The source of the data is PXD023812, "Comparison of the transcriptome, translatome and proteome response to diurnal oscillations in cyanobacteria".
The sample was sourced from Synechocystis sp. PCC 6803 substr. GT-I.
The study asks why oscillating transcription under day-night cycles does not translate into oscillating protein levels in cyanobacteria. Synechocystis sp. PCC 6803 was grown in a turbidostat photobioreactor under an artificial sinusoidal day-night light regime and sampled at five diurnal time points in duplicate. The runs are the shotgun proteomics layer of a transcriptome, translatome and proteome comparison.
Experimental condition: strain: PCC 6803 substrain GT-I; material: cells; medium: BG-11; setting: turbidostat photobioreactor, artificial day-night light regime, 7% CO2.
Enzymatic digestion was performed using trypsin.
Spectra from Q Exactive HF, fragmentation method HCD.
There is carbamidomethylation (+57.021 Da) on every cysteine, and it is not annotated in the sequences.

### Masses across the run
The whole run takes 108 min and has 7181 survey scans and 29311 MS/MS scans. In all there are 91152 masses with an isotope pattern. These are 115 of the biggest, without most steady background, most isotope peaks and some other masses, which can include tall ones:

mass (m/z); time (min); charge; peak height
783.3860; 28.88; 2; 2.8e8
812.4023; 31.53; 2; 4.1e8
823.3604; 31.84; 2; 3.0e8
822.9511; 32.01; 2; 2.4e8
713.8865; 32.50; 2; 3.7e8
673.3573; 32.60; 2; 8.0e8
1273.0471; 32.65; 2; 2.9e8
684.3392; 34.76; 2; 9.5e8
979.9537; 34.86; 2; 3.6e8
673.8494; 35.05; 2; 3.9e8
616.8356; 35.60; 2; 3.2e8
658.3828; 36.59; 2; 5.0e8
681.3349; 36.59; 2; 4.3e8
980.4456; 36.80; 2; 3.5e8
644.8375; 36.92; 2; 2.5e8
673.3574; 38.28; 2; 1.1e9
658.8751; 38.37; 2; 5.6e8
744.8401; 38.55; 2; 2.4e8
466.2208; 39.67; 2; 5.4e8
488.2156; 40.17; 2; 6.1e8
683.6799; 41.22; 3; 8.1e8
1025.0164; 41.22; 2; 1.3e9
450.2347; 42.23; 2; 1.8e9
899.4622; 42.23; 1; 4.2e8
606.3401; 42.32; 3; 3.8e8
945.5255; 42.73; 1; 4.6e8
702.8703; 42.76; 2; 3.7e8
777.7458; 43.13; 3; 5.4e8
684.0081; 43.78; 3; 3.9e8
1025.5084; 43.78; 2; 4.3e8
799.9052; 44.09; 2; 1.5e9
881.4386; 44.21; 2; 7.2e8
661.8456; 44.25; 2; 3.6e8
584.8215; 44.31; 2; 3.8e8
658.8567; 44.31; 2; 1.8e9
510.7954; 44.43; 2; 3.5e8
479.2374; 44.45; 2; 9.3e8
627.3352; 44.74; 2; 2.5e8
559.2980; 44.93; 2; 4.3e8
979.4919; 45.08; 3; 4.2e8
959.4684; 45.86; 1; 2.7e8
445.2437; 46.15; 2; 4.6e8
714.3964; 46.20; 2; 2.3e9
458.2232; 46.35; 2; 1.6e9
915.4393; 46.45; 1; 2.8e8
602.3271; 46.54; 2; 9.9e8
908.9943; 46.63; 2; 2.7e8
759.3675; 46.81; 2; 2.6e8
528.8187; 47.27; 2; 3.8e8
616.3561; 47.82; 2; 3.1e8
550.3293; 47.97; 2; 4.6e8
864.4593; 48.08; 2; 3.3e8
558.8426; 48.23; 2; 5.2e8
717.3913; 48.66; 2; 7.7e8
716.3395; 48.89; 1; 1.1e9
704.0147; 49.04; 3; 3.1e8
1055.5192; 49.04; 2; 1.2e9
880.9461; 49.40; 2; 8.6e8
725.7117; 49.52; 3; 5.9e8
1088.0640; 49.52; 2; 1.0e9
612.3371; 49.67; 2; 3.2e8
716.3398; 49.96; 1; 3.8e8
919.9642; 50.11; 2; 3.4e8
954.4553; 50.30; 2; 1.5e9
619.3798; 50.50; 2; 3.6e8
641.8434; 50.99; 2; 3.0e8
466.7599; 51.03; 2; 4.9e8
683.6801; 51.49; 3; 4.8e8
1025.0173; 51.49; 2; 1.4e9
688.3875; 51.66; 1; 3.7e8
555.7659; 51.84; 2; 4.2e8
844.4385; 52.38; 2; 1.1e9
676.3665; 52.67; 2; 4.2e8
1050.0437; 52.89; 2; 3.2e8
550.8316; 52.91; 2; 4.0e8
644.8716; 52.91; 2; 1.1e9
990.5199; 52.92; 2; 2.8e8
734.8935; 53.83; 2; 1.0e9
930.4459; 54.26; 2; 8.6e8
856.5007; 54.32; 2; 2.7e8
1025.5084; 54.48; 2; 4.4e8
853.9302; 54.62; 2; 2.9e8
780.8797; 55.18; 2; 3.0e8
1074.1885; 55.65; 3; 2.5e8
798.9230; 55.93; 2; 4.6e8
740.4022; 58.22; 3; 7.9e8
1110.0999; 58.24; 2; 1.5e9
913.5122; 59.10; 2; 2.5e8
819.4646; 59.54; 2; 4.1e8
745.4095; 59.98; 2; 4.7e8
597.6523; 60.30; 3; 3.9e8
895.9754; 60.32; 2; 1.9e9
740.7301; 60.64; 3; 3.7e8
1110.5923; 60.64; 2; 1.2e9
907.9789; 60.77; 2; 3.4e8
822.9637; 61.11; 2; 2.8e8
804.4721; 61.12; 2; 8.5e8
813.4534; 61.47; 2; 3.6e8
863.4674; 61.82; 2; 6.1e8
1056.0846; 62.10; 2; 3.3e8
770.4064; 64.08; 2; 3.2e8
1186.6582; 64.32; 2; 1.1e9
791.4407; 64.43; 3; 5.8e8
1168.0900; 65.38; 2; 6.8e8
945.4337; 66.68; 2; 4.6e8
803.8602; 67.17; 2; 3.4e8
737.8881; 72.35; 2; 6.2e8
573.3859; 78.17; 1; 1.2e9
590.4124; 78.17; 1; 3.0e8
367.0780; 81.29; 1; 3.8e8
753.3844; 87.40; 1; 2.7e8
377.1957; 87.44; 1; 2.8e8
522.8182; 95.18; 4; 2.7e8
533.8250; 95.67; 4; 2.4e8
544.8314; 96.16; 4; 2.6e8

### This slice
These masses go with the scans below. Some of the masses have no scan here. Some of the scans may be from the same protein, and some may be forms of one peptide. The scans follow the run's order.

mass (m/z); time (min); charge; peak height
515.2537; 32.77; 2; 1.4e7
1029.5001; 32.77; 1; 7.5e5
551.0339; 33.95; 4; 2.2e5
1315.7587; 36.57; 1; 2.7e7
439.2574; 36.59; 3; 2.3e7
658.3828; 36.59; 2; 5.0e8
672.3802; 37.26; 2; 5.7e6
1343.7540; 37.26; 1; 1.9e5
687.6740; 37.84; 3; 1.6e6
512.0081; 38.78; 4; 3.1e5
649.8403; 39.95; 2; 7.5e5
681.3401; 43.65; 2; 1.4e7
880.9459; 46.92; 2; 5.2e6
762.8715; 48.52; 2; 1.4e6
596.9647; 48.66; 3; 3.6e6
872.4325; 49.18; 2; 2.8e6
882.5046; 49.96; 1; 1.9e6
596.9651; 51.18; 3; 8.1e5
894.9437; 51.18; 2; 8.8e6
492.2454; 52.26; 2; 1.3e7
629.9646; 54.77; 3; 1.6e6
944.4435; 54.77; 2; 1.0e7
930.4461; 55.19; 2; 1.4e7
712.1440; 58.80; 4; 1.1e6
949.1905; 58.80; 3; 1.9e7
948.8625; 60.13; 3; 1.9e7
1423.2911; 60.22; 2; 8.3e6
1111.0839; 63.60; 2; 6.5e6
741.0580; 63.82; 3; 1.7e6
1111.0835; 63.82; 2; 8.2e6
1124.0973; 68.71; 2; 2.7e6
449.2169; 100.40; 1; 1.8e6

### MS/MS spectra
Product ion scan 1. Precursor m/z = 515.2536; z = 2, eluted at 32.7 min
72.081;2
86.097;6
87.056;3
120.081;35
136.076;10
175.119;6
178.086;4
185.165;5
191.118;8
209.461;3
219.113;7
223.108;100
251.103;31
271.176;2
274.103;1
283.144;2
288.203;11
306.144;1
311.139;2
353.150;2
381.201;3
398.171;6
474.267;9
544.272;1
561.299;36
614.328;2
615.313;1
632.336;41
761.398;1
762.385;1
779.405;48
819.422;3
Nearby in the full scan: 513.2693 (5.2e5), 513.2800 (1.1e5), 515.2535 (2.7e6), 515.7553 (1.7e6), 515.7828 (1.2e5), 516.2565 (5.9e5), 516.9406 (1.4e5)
Fragment annotation: L/I immonium = 86.10; F immonium = 120.08; Y immonium = 136.08; y1 = 175.12; int. FA-28 = 191.12; int. FA = 219.11; a2 = 223.11; b2 = 251.10; y2-17 = 271.18; int. SGE = 274.10; int. YF-28 = 283.14; y2 = 288.20; int. FAS = 306.14; int. YF = 311.14; y7-18^2 = 381.20; b3 = 398.17; y4 = 474.27; y5-17 = 544.27; y5 = 561.30; y6-18 = 614.33; y6-17 = 615.31; y6 = 632.34; y7-18 = 761.40; y7-17 = 762.39; y7 = 779.41
Best candidate: SYFASGELR
Reliability: firm, 99%
Source protein: Allophycocyanin beta chain (apcB, Q01952)

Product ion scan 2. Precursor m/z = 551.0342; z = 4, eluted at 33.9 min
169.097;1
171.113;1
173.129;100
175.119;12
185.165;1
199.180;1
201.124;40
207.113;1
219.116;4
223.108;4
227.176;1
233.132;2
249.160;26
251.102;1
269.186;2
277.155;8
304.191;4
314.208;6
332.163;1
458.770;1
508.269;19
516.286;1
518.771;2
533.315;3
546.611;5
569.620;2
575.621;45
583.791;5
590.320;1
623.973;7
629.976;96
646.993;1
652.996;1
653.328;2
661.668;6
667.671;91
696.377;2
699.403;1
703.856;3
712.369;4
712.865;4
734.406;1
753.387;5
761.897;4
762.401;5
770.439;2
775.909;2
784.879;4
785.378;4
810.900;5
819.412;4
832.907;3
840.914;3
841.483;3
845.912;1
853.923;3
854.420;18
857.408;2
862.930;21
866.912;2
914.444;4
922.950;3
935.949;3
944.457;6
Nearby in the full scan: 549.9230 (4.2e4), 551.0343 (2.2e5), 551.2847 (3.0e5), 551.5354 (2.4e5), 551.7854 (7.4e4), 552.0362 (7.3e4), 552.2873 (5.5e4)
Fragment annotation: -
Best candidate: unidentified

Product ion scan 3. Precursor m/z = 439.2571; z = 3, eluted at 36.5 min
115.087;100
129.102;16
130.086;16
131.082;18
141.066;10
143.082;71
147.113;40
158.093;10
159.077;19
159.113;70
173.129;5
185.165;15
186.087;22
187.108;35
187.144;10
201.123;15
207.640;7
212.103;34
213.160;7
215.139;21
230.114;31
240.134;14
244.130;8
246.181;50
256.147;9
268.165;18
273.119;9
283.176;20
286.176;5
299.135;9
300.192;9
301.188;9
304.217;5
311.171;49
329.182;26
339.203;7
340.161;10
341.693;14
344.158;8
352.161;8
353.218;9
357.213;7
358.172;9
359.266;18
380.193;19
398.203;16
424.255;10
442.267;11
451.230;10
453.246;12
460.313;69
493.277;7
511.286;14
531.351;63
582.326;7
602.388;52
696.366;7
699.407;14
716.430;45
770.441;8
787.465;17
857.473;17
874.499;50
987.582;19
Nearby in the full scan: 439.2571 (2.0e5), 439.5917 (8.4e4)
Fragment annotation: a2 = 115.09; y1-18 = 129.10; y1-17 = 130.09; int. AS-28 = 131.08; int. AS-18 = 141.07; b2 = 143.08; y1 = 147.11; int. AN-28 = 158.09; int. AS = 159.08; int. SV-28 = 159.11; int. IS-28 = 173.13; int. VI-28 = 185.17; int. AN = 186.09; int. SV = 187.11; int. TI-28 = 187.14; int. IS = 201.12; b3-18 = 212.10; int. VI = 213.16; int. TI = 215.14; b3 = 230.11; int. AAT = 244.13; y2 = 246.18; int. ATI-18 = 268.17; int. SAN = 273.12; int. ATI = 286.18; int. SVI = 300.19; a4 = 301.19; b4-18 = 311.17; b4 = 329.18; int. SANA = 344.16; int. AATI = 357.21; int. NAAT = 358.17; y3 = 359.27; b5-18 = 424.26; b5 = 442.27; y4 = 460.31; b6-18 = 511.29; y5 = 531.35; b7-18 = 582.33; y6 = 602.39; b8-18 = 696.37; y7-17 = 699.41; y7 = 716.43; y8-17 = 770.44; y8 = 787.47; y9-17 = 857.47; y9 = 874.50; y10 = 987.58
Best candidate: AASVISANAATIVK
Reliability: firm, 99%
Source protein: Allophycocyanin beta chain (apcB, Q01952)

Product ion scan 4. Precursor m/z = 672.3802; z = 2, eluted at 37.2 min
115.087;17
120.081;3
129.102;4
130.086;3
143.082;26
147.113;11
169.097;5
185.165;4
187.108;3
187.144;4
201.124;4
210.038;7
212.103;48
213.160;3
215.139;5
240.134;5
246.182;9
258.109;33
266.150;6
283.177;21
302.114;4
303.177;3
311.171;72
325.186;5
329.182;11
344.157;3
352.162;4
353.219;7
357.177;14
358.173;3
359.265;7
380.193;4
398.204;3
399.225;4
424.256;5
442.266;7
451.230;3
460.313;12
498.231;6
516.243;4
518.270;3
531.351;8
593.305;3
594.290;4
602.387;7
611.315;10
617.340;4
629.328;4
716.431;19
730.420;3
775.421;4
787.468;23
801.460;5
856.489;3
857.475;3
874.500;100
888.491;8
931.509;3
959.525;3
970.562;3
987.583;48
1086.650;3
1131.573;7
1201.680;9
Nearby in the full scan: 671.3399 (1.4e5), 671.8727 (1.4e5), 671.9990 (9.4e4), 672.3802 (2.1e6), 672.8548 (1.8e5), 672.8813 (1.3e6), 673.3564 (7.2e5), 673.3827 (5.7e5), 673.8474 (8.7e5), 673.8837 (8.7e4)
Relative to scan 3, the neutral mass is about 28.00 Da heavier. Recurring here: that scan's y3, y4, y5, y6, y7, y8, y9 and y10. Shifted by that mass: that scan's b3 to 258.11, b4 to 357.18.
Fragment annotation: a2 = 115.09; y1-18 = 129.10; y1-17 = 130.09; b2 = 143.08; y1 = 147.11; int. VI-28 = 185.17; int. TI-28 = 187.14; int. IS = 201.12; int. VI = 213.16; int. TI = 215.14; y2 = 246.18; b3 = 258.11; a4 = 329.18; int. SANA = 344.16; b4 = 357.18; int. NAAT = 358.17; y3 = 359.27; int. AS(+27.99)VI = 399.23; y4 = 460.31; y5 = 531.35; y6 = 602.39; y7 = 716.43; y8 = 787.47; y9-18 = 856.49; y9-17 = 857.48; y9 = 874.50; y10-17 = 970.56; y10 = 987.58; y11 = 1086.65; y12 = 1201.68
Best candidate: AAS(+27.99)VISANAATIVK
Reliability: good, 90%
Source protein: Allophycocyanin beta chain (apcB, Q01952)

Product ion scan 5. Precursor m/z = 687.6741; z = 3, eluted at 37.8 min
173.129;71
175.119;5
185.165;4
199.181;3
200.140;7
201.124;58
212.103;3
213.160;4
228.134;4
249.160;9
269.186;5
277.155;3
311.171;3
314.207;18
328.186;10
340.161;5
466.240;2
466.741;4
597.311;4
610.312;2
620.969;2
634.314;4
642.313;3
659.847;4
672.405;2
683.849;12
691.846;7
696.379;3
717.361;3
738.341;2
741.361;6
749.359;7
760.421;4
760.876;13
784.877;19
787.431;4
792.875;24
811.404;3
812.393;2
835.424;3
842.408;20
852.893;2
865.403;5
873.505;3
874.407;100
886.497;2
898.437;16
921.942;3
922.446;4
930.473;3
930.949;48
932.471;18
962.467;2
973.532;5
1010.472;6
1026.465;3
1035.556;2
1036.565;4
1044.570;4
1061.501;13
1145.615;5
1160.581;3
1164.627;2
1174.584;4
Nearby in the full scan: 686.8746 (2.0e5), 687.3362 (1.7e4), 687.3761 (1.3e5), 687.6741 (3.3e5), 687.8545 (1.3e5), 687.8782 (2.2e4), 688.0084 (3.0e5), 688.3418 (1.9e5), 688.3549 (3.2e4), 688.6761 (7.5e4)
Fragment annotation: -
Best candidate: unidentified

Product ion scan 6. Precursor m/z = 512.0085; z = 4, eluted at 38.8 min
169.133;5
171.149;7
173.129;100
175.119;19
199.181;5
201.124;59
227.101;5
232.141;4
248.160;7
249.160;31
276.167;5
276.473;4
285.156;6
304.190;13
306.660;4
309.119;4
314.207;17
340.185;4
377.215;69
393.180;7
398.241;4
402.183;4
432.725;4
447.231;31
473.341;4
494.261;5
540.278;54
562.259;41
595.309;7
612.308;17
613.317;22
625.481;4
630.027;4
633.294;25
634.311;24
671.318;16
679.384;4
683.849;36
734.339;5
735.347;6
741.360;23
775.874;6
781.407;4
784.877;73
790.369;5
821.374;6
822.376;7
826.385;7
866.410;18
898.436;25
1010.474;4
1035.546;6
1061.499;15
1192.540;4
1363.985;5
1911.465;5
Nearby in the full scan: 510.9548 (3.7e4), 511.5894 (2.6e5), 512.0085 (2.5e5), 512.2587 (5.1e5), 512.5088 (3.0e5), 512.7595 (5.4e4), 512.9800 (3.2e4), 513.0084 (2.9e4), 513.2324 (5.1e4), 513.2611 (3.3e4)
Fragment annotation: -
Best candidate: no reliable match

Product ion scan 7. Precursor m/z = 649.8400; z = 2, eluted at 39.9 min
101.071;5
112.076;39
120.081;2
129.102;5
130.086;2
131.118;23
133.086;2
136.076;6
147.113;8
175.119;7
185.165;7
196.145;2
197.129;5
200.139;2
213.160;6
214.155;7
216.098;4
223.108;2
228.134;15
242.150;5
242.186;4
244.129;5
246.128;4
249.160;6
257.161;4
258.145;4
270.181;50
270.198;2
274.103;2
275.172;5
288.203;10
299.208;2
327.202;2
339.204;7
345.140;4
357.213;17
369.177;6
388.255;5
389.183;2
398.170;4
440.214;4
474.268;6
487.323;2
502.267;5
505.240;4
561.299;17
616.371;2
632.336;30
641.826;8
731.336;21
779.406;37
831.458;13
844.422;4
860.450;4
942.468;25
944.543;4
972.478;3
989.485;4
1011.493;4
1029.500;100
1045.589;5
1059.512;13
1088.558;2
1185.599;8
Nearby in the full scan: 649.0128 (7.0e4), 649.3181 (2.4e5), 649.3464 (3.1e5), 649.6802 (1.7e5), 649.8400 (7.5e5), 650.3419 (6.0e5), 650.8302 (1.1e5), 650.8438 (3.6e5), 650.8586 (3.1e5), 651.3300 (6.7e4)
Against scan 1, the neutral mass is about 269.17 Da heavier. The peaks in common include scan 1's y1, y2, y4, y5, y6 and y7.
Fragment annotation: F immonium = 120.08; Y immonium = 136.08; y1 = 175.12; int. ASG = 216.10; a2 = 242.19; int. K(+27.99)S = 244.13; b2 = 270.18; int. SGE = 274.10; y2 = 288.20; b3-18 = 339.20; int. ASGE = 345.14; b3 = 357.21; int. SYF = 398.17; y4 = 474.27; b4-18 = 502.27; y5 = 561.30; y6 = 632.34; y7 = 779.41; y8 = 942.47; y9 = 1029.50; y10 = 1185.60
Best candidate: LK(+27.99)SYFASGELR
Reliability: fair, 65%
Other possibilities: (+27.99)-LKSYFASGELR, speculative, 20%
The doubt is over which residue is modified.
Source protein: Allophycocyanin beta chain (apcB, Q01952)

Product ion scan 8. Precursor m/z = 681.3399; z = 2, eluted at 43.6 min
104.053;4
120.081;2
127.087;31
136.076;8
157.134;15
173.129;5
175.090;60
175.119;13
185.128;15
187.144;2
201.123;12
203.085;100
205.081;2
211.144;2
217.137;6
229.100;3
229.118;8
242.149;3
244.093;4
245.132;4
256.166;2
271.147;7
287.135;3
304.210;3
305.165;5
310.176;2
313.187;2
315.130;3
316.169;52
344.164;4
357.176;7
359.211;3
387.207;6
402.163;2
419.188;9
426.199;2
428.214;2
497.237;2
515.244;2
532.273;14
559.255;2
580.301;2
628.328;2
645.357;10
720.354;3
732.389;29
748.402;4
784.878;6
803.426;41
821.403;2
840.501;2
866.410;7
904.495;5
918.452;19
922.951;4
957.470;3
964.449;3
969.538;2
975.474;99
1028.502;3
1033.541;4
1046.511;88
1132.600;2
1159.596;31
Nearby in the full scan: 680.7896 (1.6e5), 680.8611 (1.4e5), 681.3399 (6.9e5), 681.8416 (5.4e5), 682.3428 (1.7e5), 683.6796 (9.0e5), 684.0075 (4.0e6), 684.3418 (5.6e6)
Fragment annotation: M immonium = 104.05; int. LA-28 = 157.13; int. SI-28 = 173.13; a2 = 175.09; y1 = 175.12; int. LA = 185.13; int. SI = 201.12; b2 = 203.09; int. ML-28 = 217.14; int. LD = 229.12; int. LAG = 242.15; int. AGD = 244.09; int. ML = 245.13; y2-17 = 287.14; int. AGDA = 315.13; b3 = 316.17; int. LAGD = 357.18; a4 = 359.21; b4 = 387.21; y3-17 = 402.16; y3 = 419.19; y4-17 = 515.24; y4 = 532.27; b6 = 559.26; y11^2 = 580.30; y5-17 = 628.33; y5 = 645.36; y6 = 732.39; y7 = 803.43; y8 = 918.45; y9-18 = 957.47; y9 = 975.47; y10-18 = 1028.50; y10 = 1046.51; y11 = 1159.60
Best candidate: AMLAGDASILDER
Reliability: firm, 99%
Source protein: Allophycocyanin beta chain (apcB, Q01952)

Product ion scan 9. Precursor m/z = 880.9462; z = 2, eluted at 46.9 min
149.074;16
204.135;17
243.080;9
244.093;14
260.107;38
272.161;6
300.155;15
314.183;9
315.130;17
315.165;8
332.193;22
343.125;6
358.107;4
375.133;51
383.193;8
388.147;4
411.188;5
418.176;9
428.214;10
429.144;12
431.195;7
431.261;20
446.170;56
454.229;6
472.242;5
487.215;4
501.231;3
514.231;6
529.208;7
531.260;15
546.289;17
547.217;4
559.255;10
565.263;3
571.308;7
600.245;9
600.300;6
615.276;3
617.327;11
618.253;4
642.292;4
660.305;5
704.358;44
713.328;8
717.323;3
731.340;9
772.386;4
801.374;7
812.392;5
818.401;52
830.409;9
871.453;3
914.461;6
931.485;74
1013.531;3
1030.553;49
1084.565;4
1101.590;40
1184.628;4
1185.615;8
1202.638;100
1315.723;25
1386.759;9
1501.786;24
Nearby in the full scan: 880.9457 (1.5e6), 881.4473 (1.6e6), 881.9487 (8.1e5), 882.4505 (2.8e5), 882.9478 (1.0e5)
Fragment annotation: y2 = 204.14; b2-17 = 243.08; int. QD = 244.09; b2 = 260.11; int. TAV = 272.16; int. DAI = 300.16; y3-18 = 314.18; int. QDA = 315.13; y3-17 = 315.17; y3 = 332.19; b3-17 = 358.11; b3 = 375.13; int. NSAD = 388.15; a4 = 418.18; int. QDAI = 428.21; b4-17 = 429.14; y4 = 431.26; b4 = 446.17; a5 = 531.26; y5 = 546.29; b5 = 559.26; y6-17 = 600.30; y6 = 617.33; b6-18 = 642.29; b6 = 660.31; y7 = 704.36; b7-18 = 713.33; b7 = 731.34; y8-17 = 801.37; b8-18 = 812.39; y8 = 818.40; b8 = 830.41; y9-17 = 914.46; y9 = 931.49; y10-17 = 1013.53; y10 = 1030.55; y11-17 = 1084.57; y11 = 1101.59; y12-18 = 1184.63; y12-17 = 1185.62; y12 = 1202.64; y13 = 1315.72; y14 = 1386.76; y15 = 1501.79
Best candidate: MQDAITAVINSADVQGK
Reliability: firm, 99%
Source protein: Allophycocyanin beta chain (apcB, Q01952)

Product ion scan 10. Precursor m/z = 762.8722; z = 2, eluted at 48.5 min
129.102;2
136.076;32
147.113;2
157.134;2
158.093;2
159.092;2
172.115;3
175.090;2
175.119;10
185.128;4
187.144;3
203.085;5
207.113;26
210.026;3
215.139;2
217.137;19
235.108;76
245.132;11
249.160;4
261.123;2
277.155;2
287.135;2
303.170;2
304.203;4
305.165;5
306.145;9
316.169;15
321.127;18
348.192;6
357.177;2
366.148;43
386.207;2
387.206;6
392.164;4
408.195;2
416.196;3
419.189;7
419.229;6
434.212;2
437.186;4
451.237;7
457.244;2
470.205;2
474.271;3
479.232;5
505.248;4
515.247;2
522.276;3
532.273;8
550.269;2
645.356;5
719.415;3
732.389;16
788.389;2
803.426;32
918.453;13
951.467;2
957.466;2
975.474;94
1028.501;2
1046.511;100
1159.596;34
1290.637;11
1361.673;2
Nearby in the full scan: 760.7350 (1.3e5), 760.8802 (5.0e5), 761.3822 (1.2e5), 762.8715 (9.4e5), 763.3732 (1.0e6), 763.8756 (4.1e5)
Against scan 8, this peptide measures about 163.06 Da heavier. Recurring here: scan 8's y4, y5, y6, y7, y8, y9, y10 and y11. Shifted by that mass: that scan's b2 to 366.15 (b3 here), b3 to 479.23 (b4 here), b4 to 550.27 (b5 here).
Fragment annotation: Y immonium = 136.08; int. LA-28 = 157.13; y1-17 = 158.09; int. AM-28 = 175.09; y1 = 175.12; int. LA = 185.13; int. AM = 203.09; a2 = 207.11; int. ML-28 = 217.14; b2 = 235.11; int. ML = 245.13; y2-17 = 287.14; int. AML = 316.17; int. LAGD = 357.18; b3 = 366.15; int. AMLA = 387.21; y3 = 419.19; a4 = 451.24; b4 = 479.23; y4-17 = 515.25; a5 = 522.28; y4 = 532.27; b5 = 550.27; y5 = 645.36; y6 = 732.39; y7 = 803.43; y8 = 918.45; y9-18 = 957.47; y9 = 975.47; y10-18 = 1028.50; y10 = 1046.51; y11 = 1159.60; y12 = 1290.64; y13 = 1361.67
Best candidate: YAMLAGDASILDER
Reliability: firm, 99%
Source protein: Allophycocyanin beta chain (apcB, Q01952)

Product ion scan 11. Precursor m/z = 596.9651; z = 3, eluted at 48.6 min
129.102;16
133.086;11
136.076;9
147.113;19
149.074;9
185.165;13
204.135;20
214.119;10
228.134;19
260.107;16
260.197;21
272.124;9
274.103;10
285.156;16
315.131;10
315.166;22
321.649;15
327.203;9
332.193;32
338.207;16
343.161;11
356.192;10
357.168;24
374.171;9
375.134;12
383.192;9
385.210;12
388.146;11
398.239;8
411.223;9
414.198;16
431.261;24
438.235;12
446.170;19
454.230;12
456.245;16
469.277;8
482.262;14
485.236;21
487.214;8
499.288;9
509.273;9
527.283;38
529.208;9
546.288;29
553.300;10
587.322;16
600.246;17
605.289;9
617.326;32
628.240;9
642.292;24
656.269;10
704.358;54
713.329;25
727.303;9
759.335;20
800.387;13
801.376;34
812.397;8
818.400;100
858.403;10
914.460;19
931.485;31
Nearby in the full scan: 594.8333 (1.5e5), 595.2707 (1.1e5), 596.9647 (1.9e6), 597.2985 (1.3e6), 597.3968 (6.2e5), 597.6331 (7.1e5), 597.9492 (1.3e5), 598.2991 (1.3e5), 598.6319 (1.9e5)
Against scan 9, this peptide measures about 28.00 Da heavier. The peaks in common include that scan's y2, y3, y4, y5, y6, y7, y8 and y9. Moved by the same mass: that scan's b7 to 759.34, b8 to 858.40.
Fragment annotation: y1-18 = 129.10; y1 = 147.11; y2 = 204.14; int. IN = 228.13; b2 = 260.11; int. SAD = 274.10; int. VQG = 285.16; int. QDA = 315.13; y3-17 = 315.17; int. VIN = 327.20; y3 = 332.19; int. DVQ = 343.16; b3 = 375.13; int. AIT(+27.99)A = 385.21; int. NSAD = 388.15; int. AVIN = 398.24; int. ADVQ = 414.20; y4 = 431.26; b4 = 446.17; y5 = 546.29; y6 = 617.33; y7 = 704.36; b7 = 759.34; y8-18 = 800.39; y8-17 = 801.38; y8 = 818.40; b8 = 858.40; y9-17 = 914.46; y9 = 931.49
Best candidate: MQDAIT(+27.99)AVINSADVQGK
Reliability: fair, 65%
Source protein: Allophycocyanin beta chain (apcB, Q01952), if the peptide is right

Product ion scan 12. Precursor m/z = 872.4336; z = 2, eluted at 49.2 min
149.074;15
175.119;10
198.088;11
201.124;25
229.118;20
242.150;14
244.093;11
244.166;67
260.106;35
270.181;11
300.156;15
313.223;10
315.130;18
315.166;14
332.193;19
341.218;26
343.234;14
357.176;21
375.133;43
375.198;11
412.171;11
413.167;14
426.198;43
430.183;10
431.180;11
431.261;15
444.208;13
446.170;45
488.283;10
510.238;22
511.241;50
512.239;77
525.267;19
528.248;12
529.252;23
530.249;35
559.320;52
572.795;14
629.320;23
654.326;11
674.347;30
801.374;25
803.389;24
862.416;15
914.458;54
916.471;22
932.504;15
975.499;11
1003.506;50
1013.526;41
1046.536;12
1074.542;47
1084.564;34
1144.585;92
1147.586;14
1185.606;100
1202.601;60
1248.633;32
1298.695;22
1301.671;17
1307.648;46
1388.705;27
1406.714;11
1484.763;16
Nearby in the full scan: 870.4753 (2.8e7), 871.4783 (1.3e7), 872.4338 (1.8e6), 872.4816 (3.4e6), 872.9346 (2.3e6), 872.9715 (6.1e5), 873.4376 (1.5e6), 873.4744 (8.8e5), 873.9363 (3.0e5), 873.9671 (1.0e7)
Fragment annotation: -
Best candidate: unknown

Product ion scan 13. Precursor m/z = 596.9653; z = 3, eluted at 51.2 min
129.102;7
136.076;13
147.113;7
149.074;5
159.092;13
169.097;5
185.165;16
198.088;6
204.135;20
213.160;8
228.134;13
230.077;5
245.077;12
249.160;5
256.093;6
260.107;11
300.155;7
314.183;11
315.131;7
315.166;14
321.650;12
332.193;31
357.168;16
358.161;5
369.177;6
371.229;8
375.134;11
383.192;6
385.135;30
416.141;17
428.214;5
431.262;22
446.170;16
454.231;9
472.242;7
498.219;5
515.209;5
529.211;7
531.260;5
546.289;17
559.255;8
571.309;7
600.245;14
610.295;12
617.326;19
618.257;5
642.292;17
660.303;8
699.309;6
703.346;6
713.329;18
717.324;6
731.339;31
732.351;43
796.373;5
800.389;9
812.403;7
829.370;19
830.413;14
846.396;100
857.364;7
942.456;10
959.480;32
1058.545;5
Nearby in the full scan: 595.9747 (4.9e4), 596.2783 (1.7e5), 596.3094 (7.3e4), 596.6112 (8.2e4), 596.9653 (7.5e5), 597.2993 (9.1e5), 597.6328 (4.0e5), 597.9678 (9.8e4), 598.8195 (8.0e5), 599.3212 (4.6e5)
Against scan 9, the neutral mass is about 28.00 Da heavier. Shared peaks include scan 9's b6, b7, b8, y2, y3, y4, y5 and y6. Moved by the same mass: scan 9's y7 to 732.35, y8 to 846.40, y9 to 959.48, y10 to 1058.55.
Fragment annotation: y1-18 = 129.10; y1 = 147.11; int. VI-28 = 185.17; y2 = 204.14; int. VI = 213.16; int. IN = 228.13; int. NS(+27.99) = 230.08; b2 = 260.11; int. DAI = 300.16; y3-18 = 314.18; int. QDA = 315.13; y3-17 = 315.17; y3 = 332.19; b3 = 375.13; int. NS(+27.99)AD = 416.14; int. QDAI = 428.21; y4 = 431.26; b4 = 446.17; a5 = 531.26; y5 = 546.29; b5 = 559.26; y6 = 617.33; b6-18 = 642.29; b6 = 660.30; a7 = 703.35; b7-18 = 713.33; b7 = 731.34; y7 = 732.35; b8-18 = 812.40; y8-17 = 829.37; b8 = 830.41; y8 = 846.40; y9-17 = 942.46; y9 = 959.48; y10 = 1058.55
Best candidate: MQDAITAVINS(+27.99)ADVQGK
Reliability: good, 90%
Source protein: Allophycocyanin beta chain (apcB, Q01952)

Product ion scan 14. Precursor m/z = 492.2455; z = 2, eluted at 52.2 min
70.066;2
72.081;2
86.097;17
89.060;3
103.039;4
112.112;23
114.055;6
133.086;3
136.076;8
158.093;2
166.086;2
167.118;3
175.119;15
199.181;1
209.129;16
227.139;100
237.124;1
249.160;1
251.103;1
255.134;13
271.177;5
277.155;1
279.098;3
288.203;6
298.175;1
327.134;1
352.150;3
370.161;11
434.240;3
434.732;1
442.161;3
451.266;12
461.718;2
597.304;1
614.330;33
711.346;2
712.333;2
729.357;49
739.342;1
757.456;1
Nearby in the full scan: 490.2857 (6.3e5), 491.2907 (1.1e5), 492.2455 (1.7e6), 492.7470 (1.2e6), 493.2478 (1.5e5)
Fragment annotation: L/I immonium = 86.10; a1 = 114.06; Y immonium = 136.08; y1-17 = 158.09; y1 = 175.12; a2 = 227.14; b2-18 = 237.12; int. YL-28 = 249.16; int. DY-28 = 251.10; b2 = 255.13; y2-17 = 271.18; int. YL = 277.16; int. DY = 279.10; y2 = 288.20; int. YY = 327.13; b3-18 = 352.15; b3 = 370.16; y3-17 = 434.24; int. DYY = 442.16; y3 = 451.27; y4-17 = 597.30; y4 = 614.33; y5-18 = 711.35; y5-17 = 712.33; y5 = 729.36
Best candidate: (+26.02)-DLDYYLR
Reliability: tentative, 60%
Source protein: Allophycocyanin beta chain (apcB, Q01952), if the peptide is right

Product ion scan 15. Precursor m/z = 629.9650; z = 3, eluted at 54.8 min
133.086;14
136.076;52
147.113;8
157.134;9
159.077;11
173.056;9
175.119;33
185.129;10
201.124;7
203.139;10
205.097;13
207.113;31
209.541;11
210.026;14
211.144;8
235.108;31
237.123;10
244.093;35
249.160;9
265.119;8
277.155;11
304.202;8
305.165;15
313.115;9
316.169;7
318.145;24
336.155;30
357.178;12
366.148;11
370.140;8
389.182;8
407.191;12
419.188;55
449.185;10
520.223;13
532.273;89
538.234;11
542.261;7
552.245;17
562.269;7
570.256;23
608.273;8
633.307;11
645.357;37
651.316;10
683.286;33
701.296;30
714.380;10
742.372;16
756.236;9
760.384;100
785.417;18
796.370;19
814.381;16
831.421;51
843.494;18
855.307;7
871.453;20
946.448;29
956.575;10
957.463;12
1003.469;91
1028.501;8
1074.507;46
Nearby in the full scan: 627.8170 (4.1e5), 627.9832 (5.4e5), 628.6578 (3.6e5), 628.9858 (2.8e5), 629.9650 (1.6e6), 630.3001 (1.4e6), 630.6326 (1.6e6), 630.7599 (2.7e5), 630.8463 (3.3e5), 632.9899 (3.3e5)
Compared with scan 10, this peptide measures about 363.14 Da heavier. Recurring here: that scan's b2, y1, y3, y4 and y5.
Fragment annotation: Y immonium = 136.08; int. LA-28 = 157.13; int. GD = 173.06; y1 = 175.12; int. LA = 185.13; a2 = 207.11; b2 = 235.11; int. TY-28 = 237.12; int. AGD = 244.09; int. TY = 265.12; int. AML = 316.17; b3-18 = 318.15; b3 = 336.16; int. LAGD = 357.18; int. YAM = 366.15; int. ATYA = 407.19; y3 = 419.19; y4 = 532.27; a5 = 542.26; b5-18 = 552.25; b5 = 570.26; y5 = 645.36; b6-18 = 683.29; b6 = 701.30; y6-18 = 742.37; y6 = 760.38; b7-18 = 796.37; b7 = 814.38; y7 = 831.42; y8 = 946.45; y9 = 1003.47; y10 = 1074.51
Best candidate: YATYAMLAGDAS(+27.99)ILDER
Reliability: good, 90%
Source protein: Allophycocyanin beta chain (apcB, Q01952)

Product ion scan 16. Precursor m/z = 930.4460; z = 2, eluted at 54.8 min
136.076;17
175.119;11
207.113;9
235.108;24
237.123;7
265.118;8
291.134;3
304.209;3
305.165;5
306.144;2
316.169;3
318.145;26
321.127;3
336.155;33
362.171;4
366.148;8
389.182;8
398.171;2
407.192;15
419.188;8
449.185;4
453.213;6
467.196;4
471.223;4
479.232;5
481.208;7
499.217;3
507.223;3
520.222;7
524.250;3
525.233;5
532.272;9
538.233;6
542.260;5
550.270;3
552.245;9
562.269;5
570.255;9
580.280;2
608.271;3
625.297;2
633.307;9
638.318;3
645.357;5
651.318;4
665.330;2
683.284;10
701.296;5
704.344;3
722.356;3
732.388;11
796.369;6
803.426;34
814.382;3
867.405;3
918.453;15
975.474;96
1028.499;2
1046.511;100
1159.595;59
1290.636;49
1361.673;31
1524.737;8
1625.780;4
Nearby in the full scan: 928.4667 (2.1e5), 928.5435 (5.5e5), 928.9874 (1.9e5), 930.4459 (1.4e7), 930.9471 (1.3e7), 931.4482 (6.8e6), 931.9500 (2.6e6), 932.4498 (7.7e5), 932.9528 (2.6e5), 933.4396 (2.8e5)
Against scan 15, this peptide measures about 28.00 Da lighter. The peaks in common include that scan's b3, b5, b6, b7, y1, y3, y4 and y5. Moved by the same mass: that scan's y6 to 732.39, y7 to 803.43, y8 to 918.45, y9 to 975.47, y10 to 1046.51.
Fragment annotation: Y immonium = 136.08; y1 = 175.12; a2 = 207.11; b2 = 235.11; int. TY-28 = 237.12; int. TY = 265.12; int. AML = 316.17; b3-18 = 318.15; b3 = 336.16; int. YAM = 366.15; int. ATYA = 407.19; y3 = 419.19; int. TYAM = 467.20; a4 = 471.22; y9-18^2 = 479.23; b4-18 = 481.21; b4 = 499.22; y4 = 532.27; a5 = 542.26; b5-18 = 552.25; b5 = 570.26; y5 = 645.36; b6-18 = 683.28; b6 = 701.30; y6 = 732.39; b7-18 = 796.37; y7 = 803.43; b7 = 814.38; b8-18 = 867.41; y8 = 918.45; y9 = 975.47; y10-18 = 1028.50; y10 = 1046.51; y11 = 1159.60; y12 = 1290.64; y13 = 1361.67; y14 = 1524.74; y15 = 1625.78
Best candidate: YATYAMLAGDASILDER
Reliability: firm, 99%
Source protein: Allophycocyanin beta chain (apcB, Q01952)

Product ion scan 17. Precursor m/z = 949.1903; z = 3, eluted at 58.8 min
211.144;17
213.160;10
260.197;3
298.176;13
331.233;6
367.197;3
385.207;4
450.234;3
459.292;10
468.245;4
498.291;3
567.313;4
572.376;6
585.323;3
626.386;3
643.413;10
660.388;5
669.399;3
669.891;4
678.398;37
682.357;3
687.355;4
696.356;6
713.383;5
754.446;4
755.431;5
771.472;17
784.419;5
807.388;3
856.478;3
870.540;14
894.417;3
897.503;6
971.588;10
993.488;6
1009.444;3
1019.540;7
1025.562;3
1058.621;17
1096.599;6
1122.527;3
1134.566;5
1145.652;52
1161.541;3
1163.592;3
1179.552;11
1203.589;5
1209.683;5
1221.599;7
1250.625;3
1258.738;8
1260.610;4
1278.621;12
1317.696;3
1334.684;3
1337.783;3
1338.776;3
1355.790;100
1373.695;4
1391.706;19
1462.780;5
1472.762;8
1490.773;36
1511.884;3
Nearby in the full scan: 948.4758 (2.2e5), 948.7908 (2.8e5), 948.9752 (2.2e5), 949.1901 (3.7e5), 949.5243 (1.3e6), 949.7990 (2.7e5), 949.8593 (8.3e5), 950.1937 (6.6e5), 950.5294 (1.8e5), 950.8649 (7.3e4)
Fragment annotation: int. PI = 211.14; b2 = 213.16; y2 = 260.20; int. PIS = 298.18; y3 = 331.23; b4-18 = 367.20; b4 = 385.21; y4 = 459.29; b5 = 498.29; y5 = 572.38; int. PISSTV = 585.32; b6 = 626.39; y6 = 643.41; y13-18^2 = 669.40; y13-17^2 = 669.89; y13^2 = 678.40; b13-18^2 = 687.36; b13^2 = 696.36; y7-17 = 754.45; b7 = 755.43; y7 = 771.47; b8 = 856.48; y8 = 870.54; y9 = 971.59; b9 = 1019.54; y10 = 1058.62; b10 = 1134.57; y11 = 1145.65; b11-18 = 1203.59; b11 = 1221.60; y12 = 1258.74; b12 = 1334.68; y13-18 = 1337.78; y13-18 isotope = 1338.78; y13 = 1355.79; b13-18 = 1373.70; b13 = 1391.71; a14 = 1462.78; b14-18 = 1472.76; b14 = 1490.77; y15 = 1511.88
Best candidate: VLN(+0.98)GLKETYN(+0.98)SLGVPISSTVQAIQAIK
Reliability: good, 95%
Source protein: Allophycocyanin beta chain (apcB, Q01952)

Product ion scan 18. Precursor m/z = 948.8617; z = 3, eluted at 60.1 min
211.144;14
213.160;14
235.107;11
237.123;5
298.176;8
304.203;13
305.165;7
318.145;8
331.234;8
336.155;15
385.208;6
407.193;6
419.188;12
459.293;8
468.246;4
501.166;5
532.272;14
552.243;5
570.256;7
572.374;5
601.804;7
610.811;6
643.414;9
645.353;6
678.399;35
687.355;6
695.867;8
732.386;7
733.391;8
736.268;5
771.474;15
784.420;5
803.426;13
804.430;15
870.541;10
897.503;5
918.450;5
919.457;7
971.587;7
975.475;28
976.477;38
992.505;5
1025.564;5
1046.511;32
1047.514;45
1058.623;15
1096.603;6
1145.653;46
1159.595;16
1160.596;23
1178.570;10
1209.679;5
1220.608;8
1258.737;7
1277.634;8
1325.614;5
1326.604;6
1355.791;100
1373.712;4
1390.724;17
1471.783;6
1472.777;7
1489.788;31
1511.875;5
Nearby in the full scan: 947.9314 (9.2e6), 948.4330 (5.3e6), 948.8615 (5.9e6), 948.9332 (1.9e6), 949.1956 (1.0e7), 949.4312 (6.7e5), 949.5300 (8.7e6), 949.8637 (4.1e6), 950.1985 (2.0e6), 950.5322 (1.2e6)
Compared with scan 17, this peptide measures about 0.99 Da lighter. The peaks in common include scan 17's y8, y9, y10, y11, y12, y13, y13^2 and y15. Moved by the same mass, divided by the ion's charge: scan 17's b11 to 1220.61, b13 to 1390.72, b13^2 to 695.87, b14 to 1489.79.
Fragment annotation: int. PI = 211.14; b2 = 213.16; int. PIS = 298.18; y3 = 331.23; b4 = 385.21; y4 = 459.29; y5 = 572.37; b11-18^2 = 601.80; b11^2 = 610.81; y6 = 643.41; y13^2 = 678.40; b13-17^2 = 687.36; b13^2 = 695.87; y7 = 771.47; y8 = 870.54; y9 = 971.59; y10 = 1058.62; y11 = 1145.65; b11 = 1220.61; y12 = 1258.74; y13 = 1355.79; b13 = 1390.72; b14-18 = 1471.78; b14-17 = 1472.78; b14 = 1489.79; y15 = 1511.88
Best candidate: VLN(+0.98)GLKETYNSLGVPISSTVQAIQAIK
Reliability: good, 95%
Source protein: Allophycocyanin beta chain (apcB, Q01952)

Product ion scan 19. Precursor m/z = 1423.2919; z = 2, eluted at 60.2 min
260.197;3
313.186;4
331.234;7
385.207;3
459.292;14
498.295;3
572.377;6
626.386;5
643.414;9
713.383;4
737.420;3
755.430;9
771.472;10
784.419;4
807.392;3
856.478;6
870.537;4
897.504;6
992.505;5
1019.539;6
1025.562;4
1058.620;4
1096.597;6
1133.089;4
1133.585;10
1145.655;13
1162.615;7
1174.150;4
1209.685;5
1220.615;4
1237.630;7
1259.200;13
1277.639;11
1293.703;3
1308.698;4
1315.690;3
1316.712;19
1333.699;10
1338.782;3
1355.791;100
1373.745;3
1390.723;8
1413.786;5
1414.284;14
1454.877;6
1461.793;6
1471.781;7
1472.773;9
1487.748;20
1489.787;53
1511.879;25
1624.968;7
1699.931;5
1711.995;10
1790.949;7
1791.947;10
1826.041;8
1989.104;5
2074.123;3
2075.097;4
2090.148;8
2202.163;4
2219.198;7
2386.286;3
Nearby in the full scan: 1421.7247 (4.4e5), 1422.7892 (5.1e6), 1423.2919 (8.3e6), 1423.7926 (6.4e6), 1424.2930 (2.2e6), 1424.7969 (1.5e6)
Fragment annotation: y2 = 260.20; int. QAI = 313.19; y3 = 331.23; b4 = 385.21; y4 = 459.29; b5 = 498.30; y5 = 572.38; b6 = 626.39; y6 = 643.41; b7-18 = 737.42; b7 = 755.43; y7 = 771.47; b8 = 856.48; y8 = 870.54; b9 = 1019.54; y10 = 1058.62; b10 = 1133.59; y11 = 1145.66; y22^2 = 1174.15; b11 = 1220.62; y24^2 = 1259.20; b12-18 = 1315.69; y25^2 = 1316.71; b12 = 1333.70; y13 = 1355.79; b13 = 1390.72; precursor-18^2 = 1413.79; precursor-17^2 = 1414.28; a14 = 1461.79; b14-18 = 1471.78; b14-17 = 1472.77; b14 = 1489.79; y15 = 1511.88; y16 = 1624.97; b16 = 1699.93; y17 = 1712.00; y18 = 1826.04; y19 = 1989.10; b20 = 2074.12; y20 = 2090.15; b21 = 2202.16; y21 = 2219.20; b23 = 2386.29
Best candidate: VLN(+0.98)GLKETYNSLGVPISSTVQAIQAIK at M+1
Reliability: good, 90%
Source protein: Allophycocyanin beta chain (apcB, Q01952)

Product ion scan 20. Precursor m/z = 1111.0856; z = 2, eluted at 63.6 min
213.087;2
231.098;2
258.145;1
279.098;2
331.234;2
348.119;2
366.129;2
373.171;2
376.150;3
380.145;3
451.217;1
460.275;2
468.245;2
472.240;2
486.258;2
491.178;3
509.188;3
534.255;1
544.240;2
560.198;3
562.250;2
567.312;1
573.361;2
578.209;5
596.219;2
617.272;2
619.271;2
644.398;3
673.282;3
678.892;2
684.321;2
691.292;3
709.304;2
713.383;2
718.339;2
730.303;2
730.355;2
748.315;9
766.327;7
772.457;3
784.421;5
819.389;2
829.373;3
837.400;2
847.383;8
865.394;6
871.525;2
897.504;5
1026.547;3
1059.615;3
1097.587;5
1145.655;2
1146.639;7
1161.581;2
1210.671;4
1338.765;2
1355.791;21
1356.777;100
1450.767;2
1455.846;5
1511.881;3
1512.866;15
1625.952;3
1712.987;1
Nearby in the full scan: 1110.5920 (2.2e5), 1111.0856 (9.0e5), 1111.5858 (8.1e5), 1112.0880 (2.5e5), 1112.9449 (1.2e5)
Fragment annotation: b2-18 = 213.09; b2 = 231.10; int. SLG = 258.15; int. YN(+0.98) = 279.10; y3 = 331.23; int. YN(+0.98)S-18 = 348.12; int. YN(+0.98)S = 366.13; int. N(+0.98)SLG = 373.17; b3-18 = 376.15; int. TYN(+0.98) = 380.15; y4 = 460.28; int. PISST = 486.26; b4-18 = 491.18; b4 = 509.19; y5 = 573.36; b5-18 = 578.21; b5 = 596.22; y6 = 644.40; y13^2 = 678.89; b6-18 = 691.29; b6 = 709.30; b7-18 = 748.32; b7 = 766.33; y7 = 772.46; a8 = 837.40; b8-18 = 847.38; b8 = 865.39; y8 = 871.53; y10 = 1059.62; y11 = 1146.64; y13-18 = 1338.77; y13 = 1356.78; y14 = 1455.85; y15 = 1512.87; y16 = 1625.95; y17 = 1712.99
Best candidate: ETYN(+0.98)SLGVPISSTVQAIQ(+0.98)AIK
Reliability: firm, 99%
Source protein: Allophycocyanin beta chain (apcB, Q01952)

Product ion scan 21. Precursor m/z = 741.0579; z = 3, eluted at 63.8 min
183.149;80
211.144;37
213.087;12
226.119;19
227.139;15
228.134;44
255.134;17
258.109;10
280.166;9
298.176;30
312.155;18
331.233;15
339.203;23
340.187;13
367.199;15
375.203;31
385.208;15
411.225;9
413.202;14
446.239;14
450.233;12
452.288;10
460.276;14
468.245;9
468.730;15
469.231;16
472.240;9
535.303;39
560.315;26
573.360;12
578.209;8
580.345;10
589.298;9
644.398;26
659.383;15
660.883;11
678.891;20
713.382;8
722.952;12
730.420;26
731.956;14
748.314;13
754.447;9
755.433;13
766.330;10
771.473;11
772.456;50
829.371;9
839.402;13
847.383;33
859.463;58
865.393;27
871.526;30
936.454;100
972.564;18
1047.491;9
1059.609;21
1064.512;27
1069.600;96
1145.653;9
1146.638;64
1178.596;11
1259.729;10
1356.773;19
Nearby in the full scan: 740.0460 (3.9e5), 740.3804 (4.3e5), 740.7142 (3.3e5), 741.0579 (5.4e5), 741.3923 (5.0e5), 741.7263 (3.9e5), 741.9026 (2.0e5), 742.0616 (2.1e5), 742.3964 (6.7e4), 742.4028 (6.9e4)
Same neutral mass as scan 20, at another charge and at about the same time. The peaks in common include that scan's y5, y6, y7, y8, y10, y11, y13 and y13^2.
Fragment annotation: b2-18 = 213.09; int. PIS-18 = 280.17; int. PIS = 298.18; y3 = 331.23; int. PISS = 385.21; y4 = 460.28; y5 = 573.36; b5-18 = 578.21; y6 = 644.40; y13^2 = 678.89; b7-18 = 748.31; y7-17 = 755.43; b7 = 766.33; y7 = 772.46; b8-18 = 847.38; b8 = 865.39; y8 = 871.53; y9 = 972.56; y10 = 1059.61; y11 = 1146.64; y12 = 1259.73; y13 = 1356.77
Best candidate: ETYN(+0.98)SLGVPISSTVQAIQ(+0.98)AIK
Reliability: good, 95%
Source protein: Allophycocyanin beta chain (apcB, Q01952)

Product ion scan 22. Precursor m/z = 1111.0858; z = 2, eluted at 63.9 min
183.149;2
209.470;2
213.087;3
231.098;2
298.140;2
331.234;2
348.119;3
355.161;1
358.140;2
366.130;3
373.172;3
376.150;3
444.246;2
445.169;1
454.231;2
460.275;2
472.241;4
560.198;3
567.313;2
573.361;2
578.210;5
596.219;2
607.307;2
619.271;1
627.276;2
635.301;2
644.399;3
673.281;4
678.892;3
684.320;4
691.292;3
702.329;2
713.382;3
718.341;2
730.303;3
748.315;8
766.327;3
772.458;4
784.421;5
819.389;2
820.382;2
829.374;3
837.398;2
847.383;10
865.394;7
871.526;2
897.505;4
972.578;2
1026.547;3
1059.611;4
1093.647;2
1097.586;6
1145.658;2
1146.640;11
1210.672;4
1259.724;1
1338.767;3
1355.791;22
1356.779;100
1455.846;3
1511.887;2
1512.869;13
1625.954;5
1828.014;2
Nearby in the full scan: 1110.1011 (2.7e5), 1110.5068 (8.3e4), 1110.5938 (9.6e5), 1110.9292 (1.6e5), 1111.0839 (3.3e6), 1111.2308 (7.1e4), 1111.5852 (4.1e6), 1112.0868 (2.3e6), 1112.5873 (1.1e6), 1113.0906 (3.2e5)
The same precursor as scan 20 and at about the same time. Shared peaks include scan 20's y8, y10, y11, y13, y13^2, y14, y15 and y16.
Fragment annotation: b2-18 = 213.09; b2 = 231.10; y3 = 331.23; int. YN(+0.98)S-18 = 348.12; int. YN(+0.98)S = 366.13; int. N(+0.98)SLG = 373.17; b3-18 = 376.15; y4 = 460.28; y5 = 573.36; b5-18 = 578.21; b5 = 596.22; y6 = 644.40; y13^2 = 678.89; b6-18 = 691.29; b7-18 = 748.32; b7 = 766.33; y7 = 772.46; a8 = 837.40; b8-18 = 847.38; b8 = 865.39; y8 = 871.53; y9 = 972.58; y10 = 1059.61; y11 = 1146.64; y12 = 1259.72; y13-18 = 1338.77; y13 = 1356.78; y14 = 1455.85; y15 = 1512.87; y16 = 1625.95; y18 = 1828.01
Best candidate: ETYN(+0.98)SLGVPISSTVQAIQ(+0.98)AIK
Reliability: firm, 98%
Source protein: Allophycocyanin beta chain (apcB, Q01952)

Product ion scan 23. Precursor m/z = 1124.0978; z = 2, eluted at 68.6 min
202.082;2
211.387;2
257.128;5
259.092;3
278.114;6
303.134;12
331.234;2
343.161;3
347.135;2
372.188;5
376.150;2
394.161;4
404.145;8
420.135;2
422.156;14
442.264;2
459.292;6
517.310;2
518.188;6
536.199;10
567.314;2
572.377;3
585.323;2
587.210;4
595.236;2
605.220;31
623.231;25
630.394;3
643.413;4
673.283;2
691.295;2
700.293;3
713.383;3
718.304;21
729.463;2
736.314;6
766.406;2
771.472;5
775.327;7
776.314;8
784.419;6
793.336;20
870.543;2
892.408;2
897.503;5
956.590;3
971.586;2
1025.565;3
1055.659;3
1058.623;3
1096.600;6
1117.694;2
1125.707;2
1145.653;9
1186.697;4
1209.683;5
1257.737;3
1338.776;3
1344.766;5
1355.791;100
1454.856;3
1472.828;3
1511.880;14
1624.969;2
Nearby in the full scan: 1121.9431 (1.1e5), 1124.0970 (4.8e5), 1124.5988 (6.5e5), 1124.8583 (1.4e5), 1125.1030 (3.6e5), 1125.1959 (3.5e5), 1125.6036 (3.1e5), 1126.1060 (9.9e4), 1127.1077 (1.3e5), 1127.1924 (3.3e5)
Relative to scan 18, the neutral mass is about 597.38 Da lighter. Shared peaks include scan 18's y6, y7, y8, y9, y10, y11, y13 and y15. Moved by the same mass: that scan's b11 to 623.23 (b5 here), b13 to 793.34 (b7 here), b14 to 892.41 (b8 here).
Fragment annotation: int. NS = 202.08; b2 = 259.09; int. YN = 278.11; y3 = 331.23; int. NSLG = 372.19; a3 = 394.16; b3-18 = 404.15; b3 = 422.16; y4-17 = 442.26; y4 = 459.29; b4-18 = 518.19; b4 = 536.20; y5 = 572.38; int. PISSTV = 585.32; a5 = 595.24; b5-18 = 605.22; b5 = 623.23; y6 = 643.41; b6-18 = 718.30; b6 = 736.31; y7 = 771.47; b7-18 = 775.33; b7-17 = 776.31; b7 = 793.34; y8 = 870.54; b8 = 892.41; y9 = 971.59; y10 = 1058.62; y11 = 1145.65; y13 = 1355.79; y14 = 1454.86; y15 = 1511.88; y16 = 1624.97
Best candidate: (+27.99)-ETYNSLGVPISSTVQAIQAIK
Reliability: tentative, 60%
Other possibilities: ET(+27.99)YNSLGVPISSTVQAIQAIK, speculative, 25%
The doubt is over which residue is modified.
Source protein: Allophycocyanin beta chain (apcB, Q01952)

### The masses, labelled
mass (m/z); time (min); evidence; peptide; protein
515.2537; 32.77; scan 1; SYFASGELR; apcB
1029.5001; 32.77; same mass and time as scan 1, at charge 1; SYFASGELR; apcB
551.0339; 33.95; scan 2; unassigned; -
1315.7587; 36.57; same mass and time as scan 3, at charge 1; AASVISANAATIVK; apcB
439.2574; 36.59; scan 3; AASVISANAATIVK; apcB
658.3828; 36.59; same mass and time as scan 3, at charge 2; AASVISANAATIVK; apcB
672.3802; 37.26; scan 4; AAS(+27.99)VISANAATIVK; apcB
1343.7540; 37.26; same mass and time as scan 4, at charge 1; AAS(+27.99)VISANAATIVK; apcB
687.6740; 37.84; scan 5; unassigned; -
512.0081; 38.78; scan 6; unassigned; -
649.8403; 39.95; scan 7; LK(+27.99)SYFASGELR (site uncertain); apcB
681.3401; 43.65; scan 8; AMLAGDASILDER; apcB
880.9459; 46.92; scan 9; MQDAITAVINSADVQGK; apcB
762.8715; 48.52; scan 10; YAMLAGDASILDER; apcB
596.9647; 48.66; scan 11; MQDAIT(+27.99)AVINSADVQGK (uncertain); apcB, if the peptide is right
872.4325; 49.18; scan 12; unassigned; -
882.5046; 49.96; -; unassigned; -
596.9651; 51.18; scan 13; MQDAITAVINS(+27.99)ADVQGK; apcB
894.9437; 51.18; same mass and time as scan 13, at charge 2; MQDAITAVINS(+27.99)ADVQGK; apcB
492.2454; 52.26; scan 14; (+26.02)-DLDYYLR (uncertain); apcB, if the peptide is right
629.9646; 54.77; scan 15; YATYAMLAGDAS(+27.99)ILDER; apcB
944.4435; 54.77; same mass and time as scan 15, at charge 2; YATYAMLAGDAS(+27.99)ILDER; apcB
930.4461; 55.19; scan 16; YATYAMLAGDASILDER; apcB
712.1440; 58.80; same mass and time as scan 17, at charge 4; VLN(+0.98)GLKETYN(+0.98)SLGVPISSTVQAIQAIK; apcB
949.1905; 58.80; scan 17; VLN(+0.98)GLKETYN(+0.98)SLGVPISSTVQAIQAIK; apcB
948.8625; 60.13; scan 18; VLN(+0.98)GLKETYNSLGVPISSTVQAIQAIK; apcB
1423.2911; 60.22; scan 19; VLN(+0.98)GLKETYNSLGVPISSTVQAIQAIK at M+1; apcB
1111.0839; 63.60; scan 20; ETYN(+0.98)SLGVPISSTVQAIQ(+0.98)AIK; apcB
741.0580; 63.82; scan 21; ETYN(+0.98)SLGVPISSTVQAIQ(+0.98)AIK; apcB
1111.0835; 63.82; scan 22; ETYN(+0.98)SLGVPISSTVQAIQ(+0.98)AIK; apcB
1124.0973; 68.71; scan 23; (+27.99)-ETYNSLGVPISSTVQAIQAIK (site uncertain); apcB
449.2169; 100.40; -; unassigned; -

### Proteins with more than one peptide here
- Scans 1, 3, 4, 7, 8, 9, 10, 13, 15, 16, 17, 18, 19, 20, 21, 22 and 23: 9 peptides of Allophycocyanin beta chain (apcB, Q01952). These scans cover residues 1-17, 27-37, 40-53 and 91-134 of its 161 residues. Scans 11 and 14 may belong here too.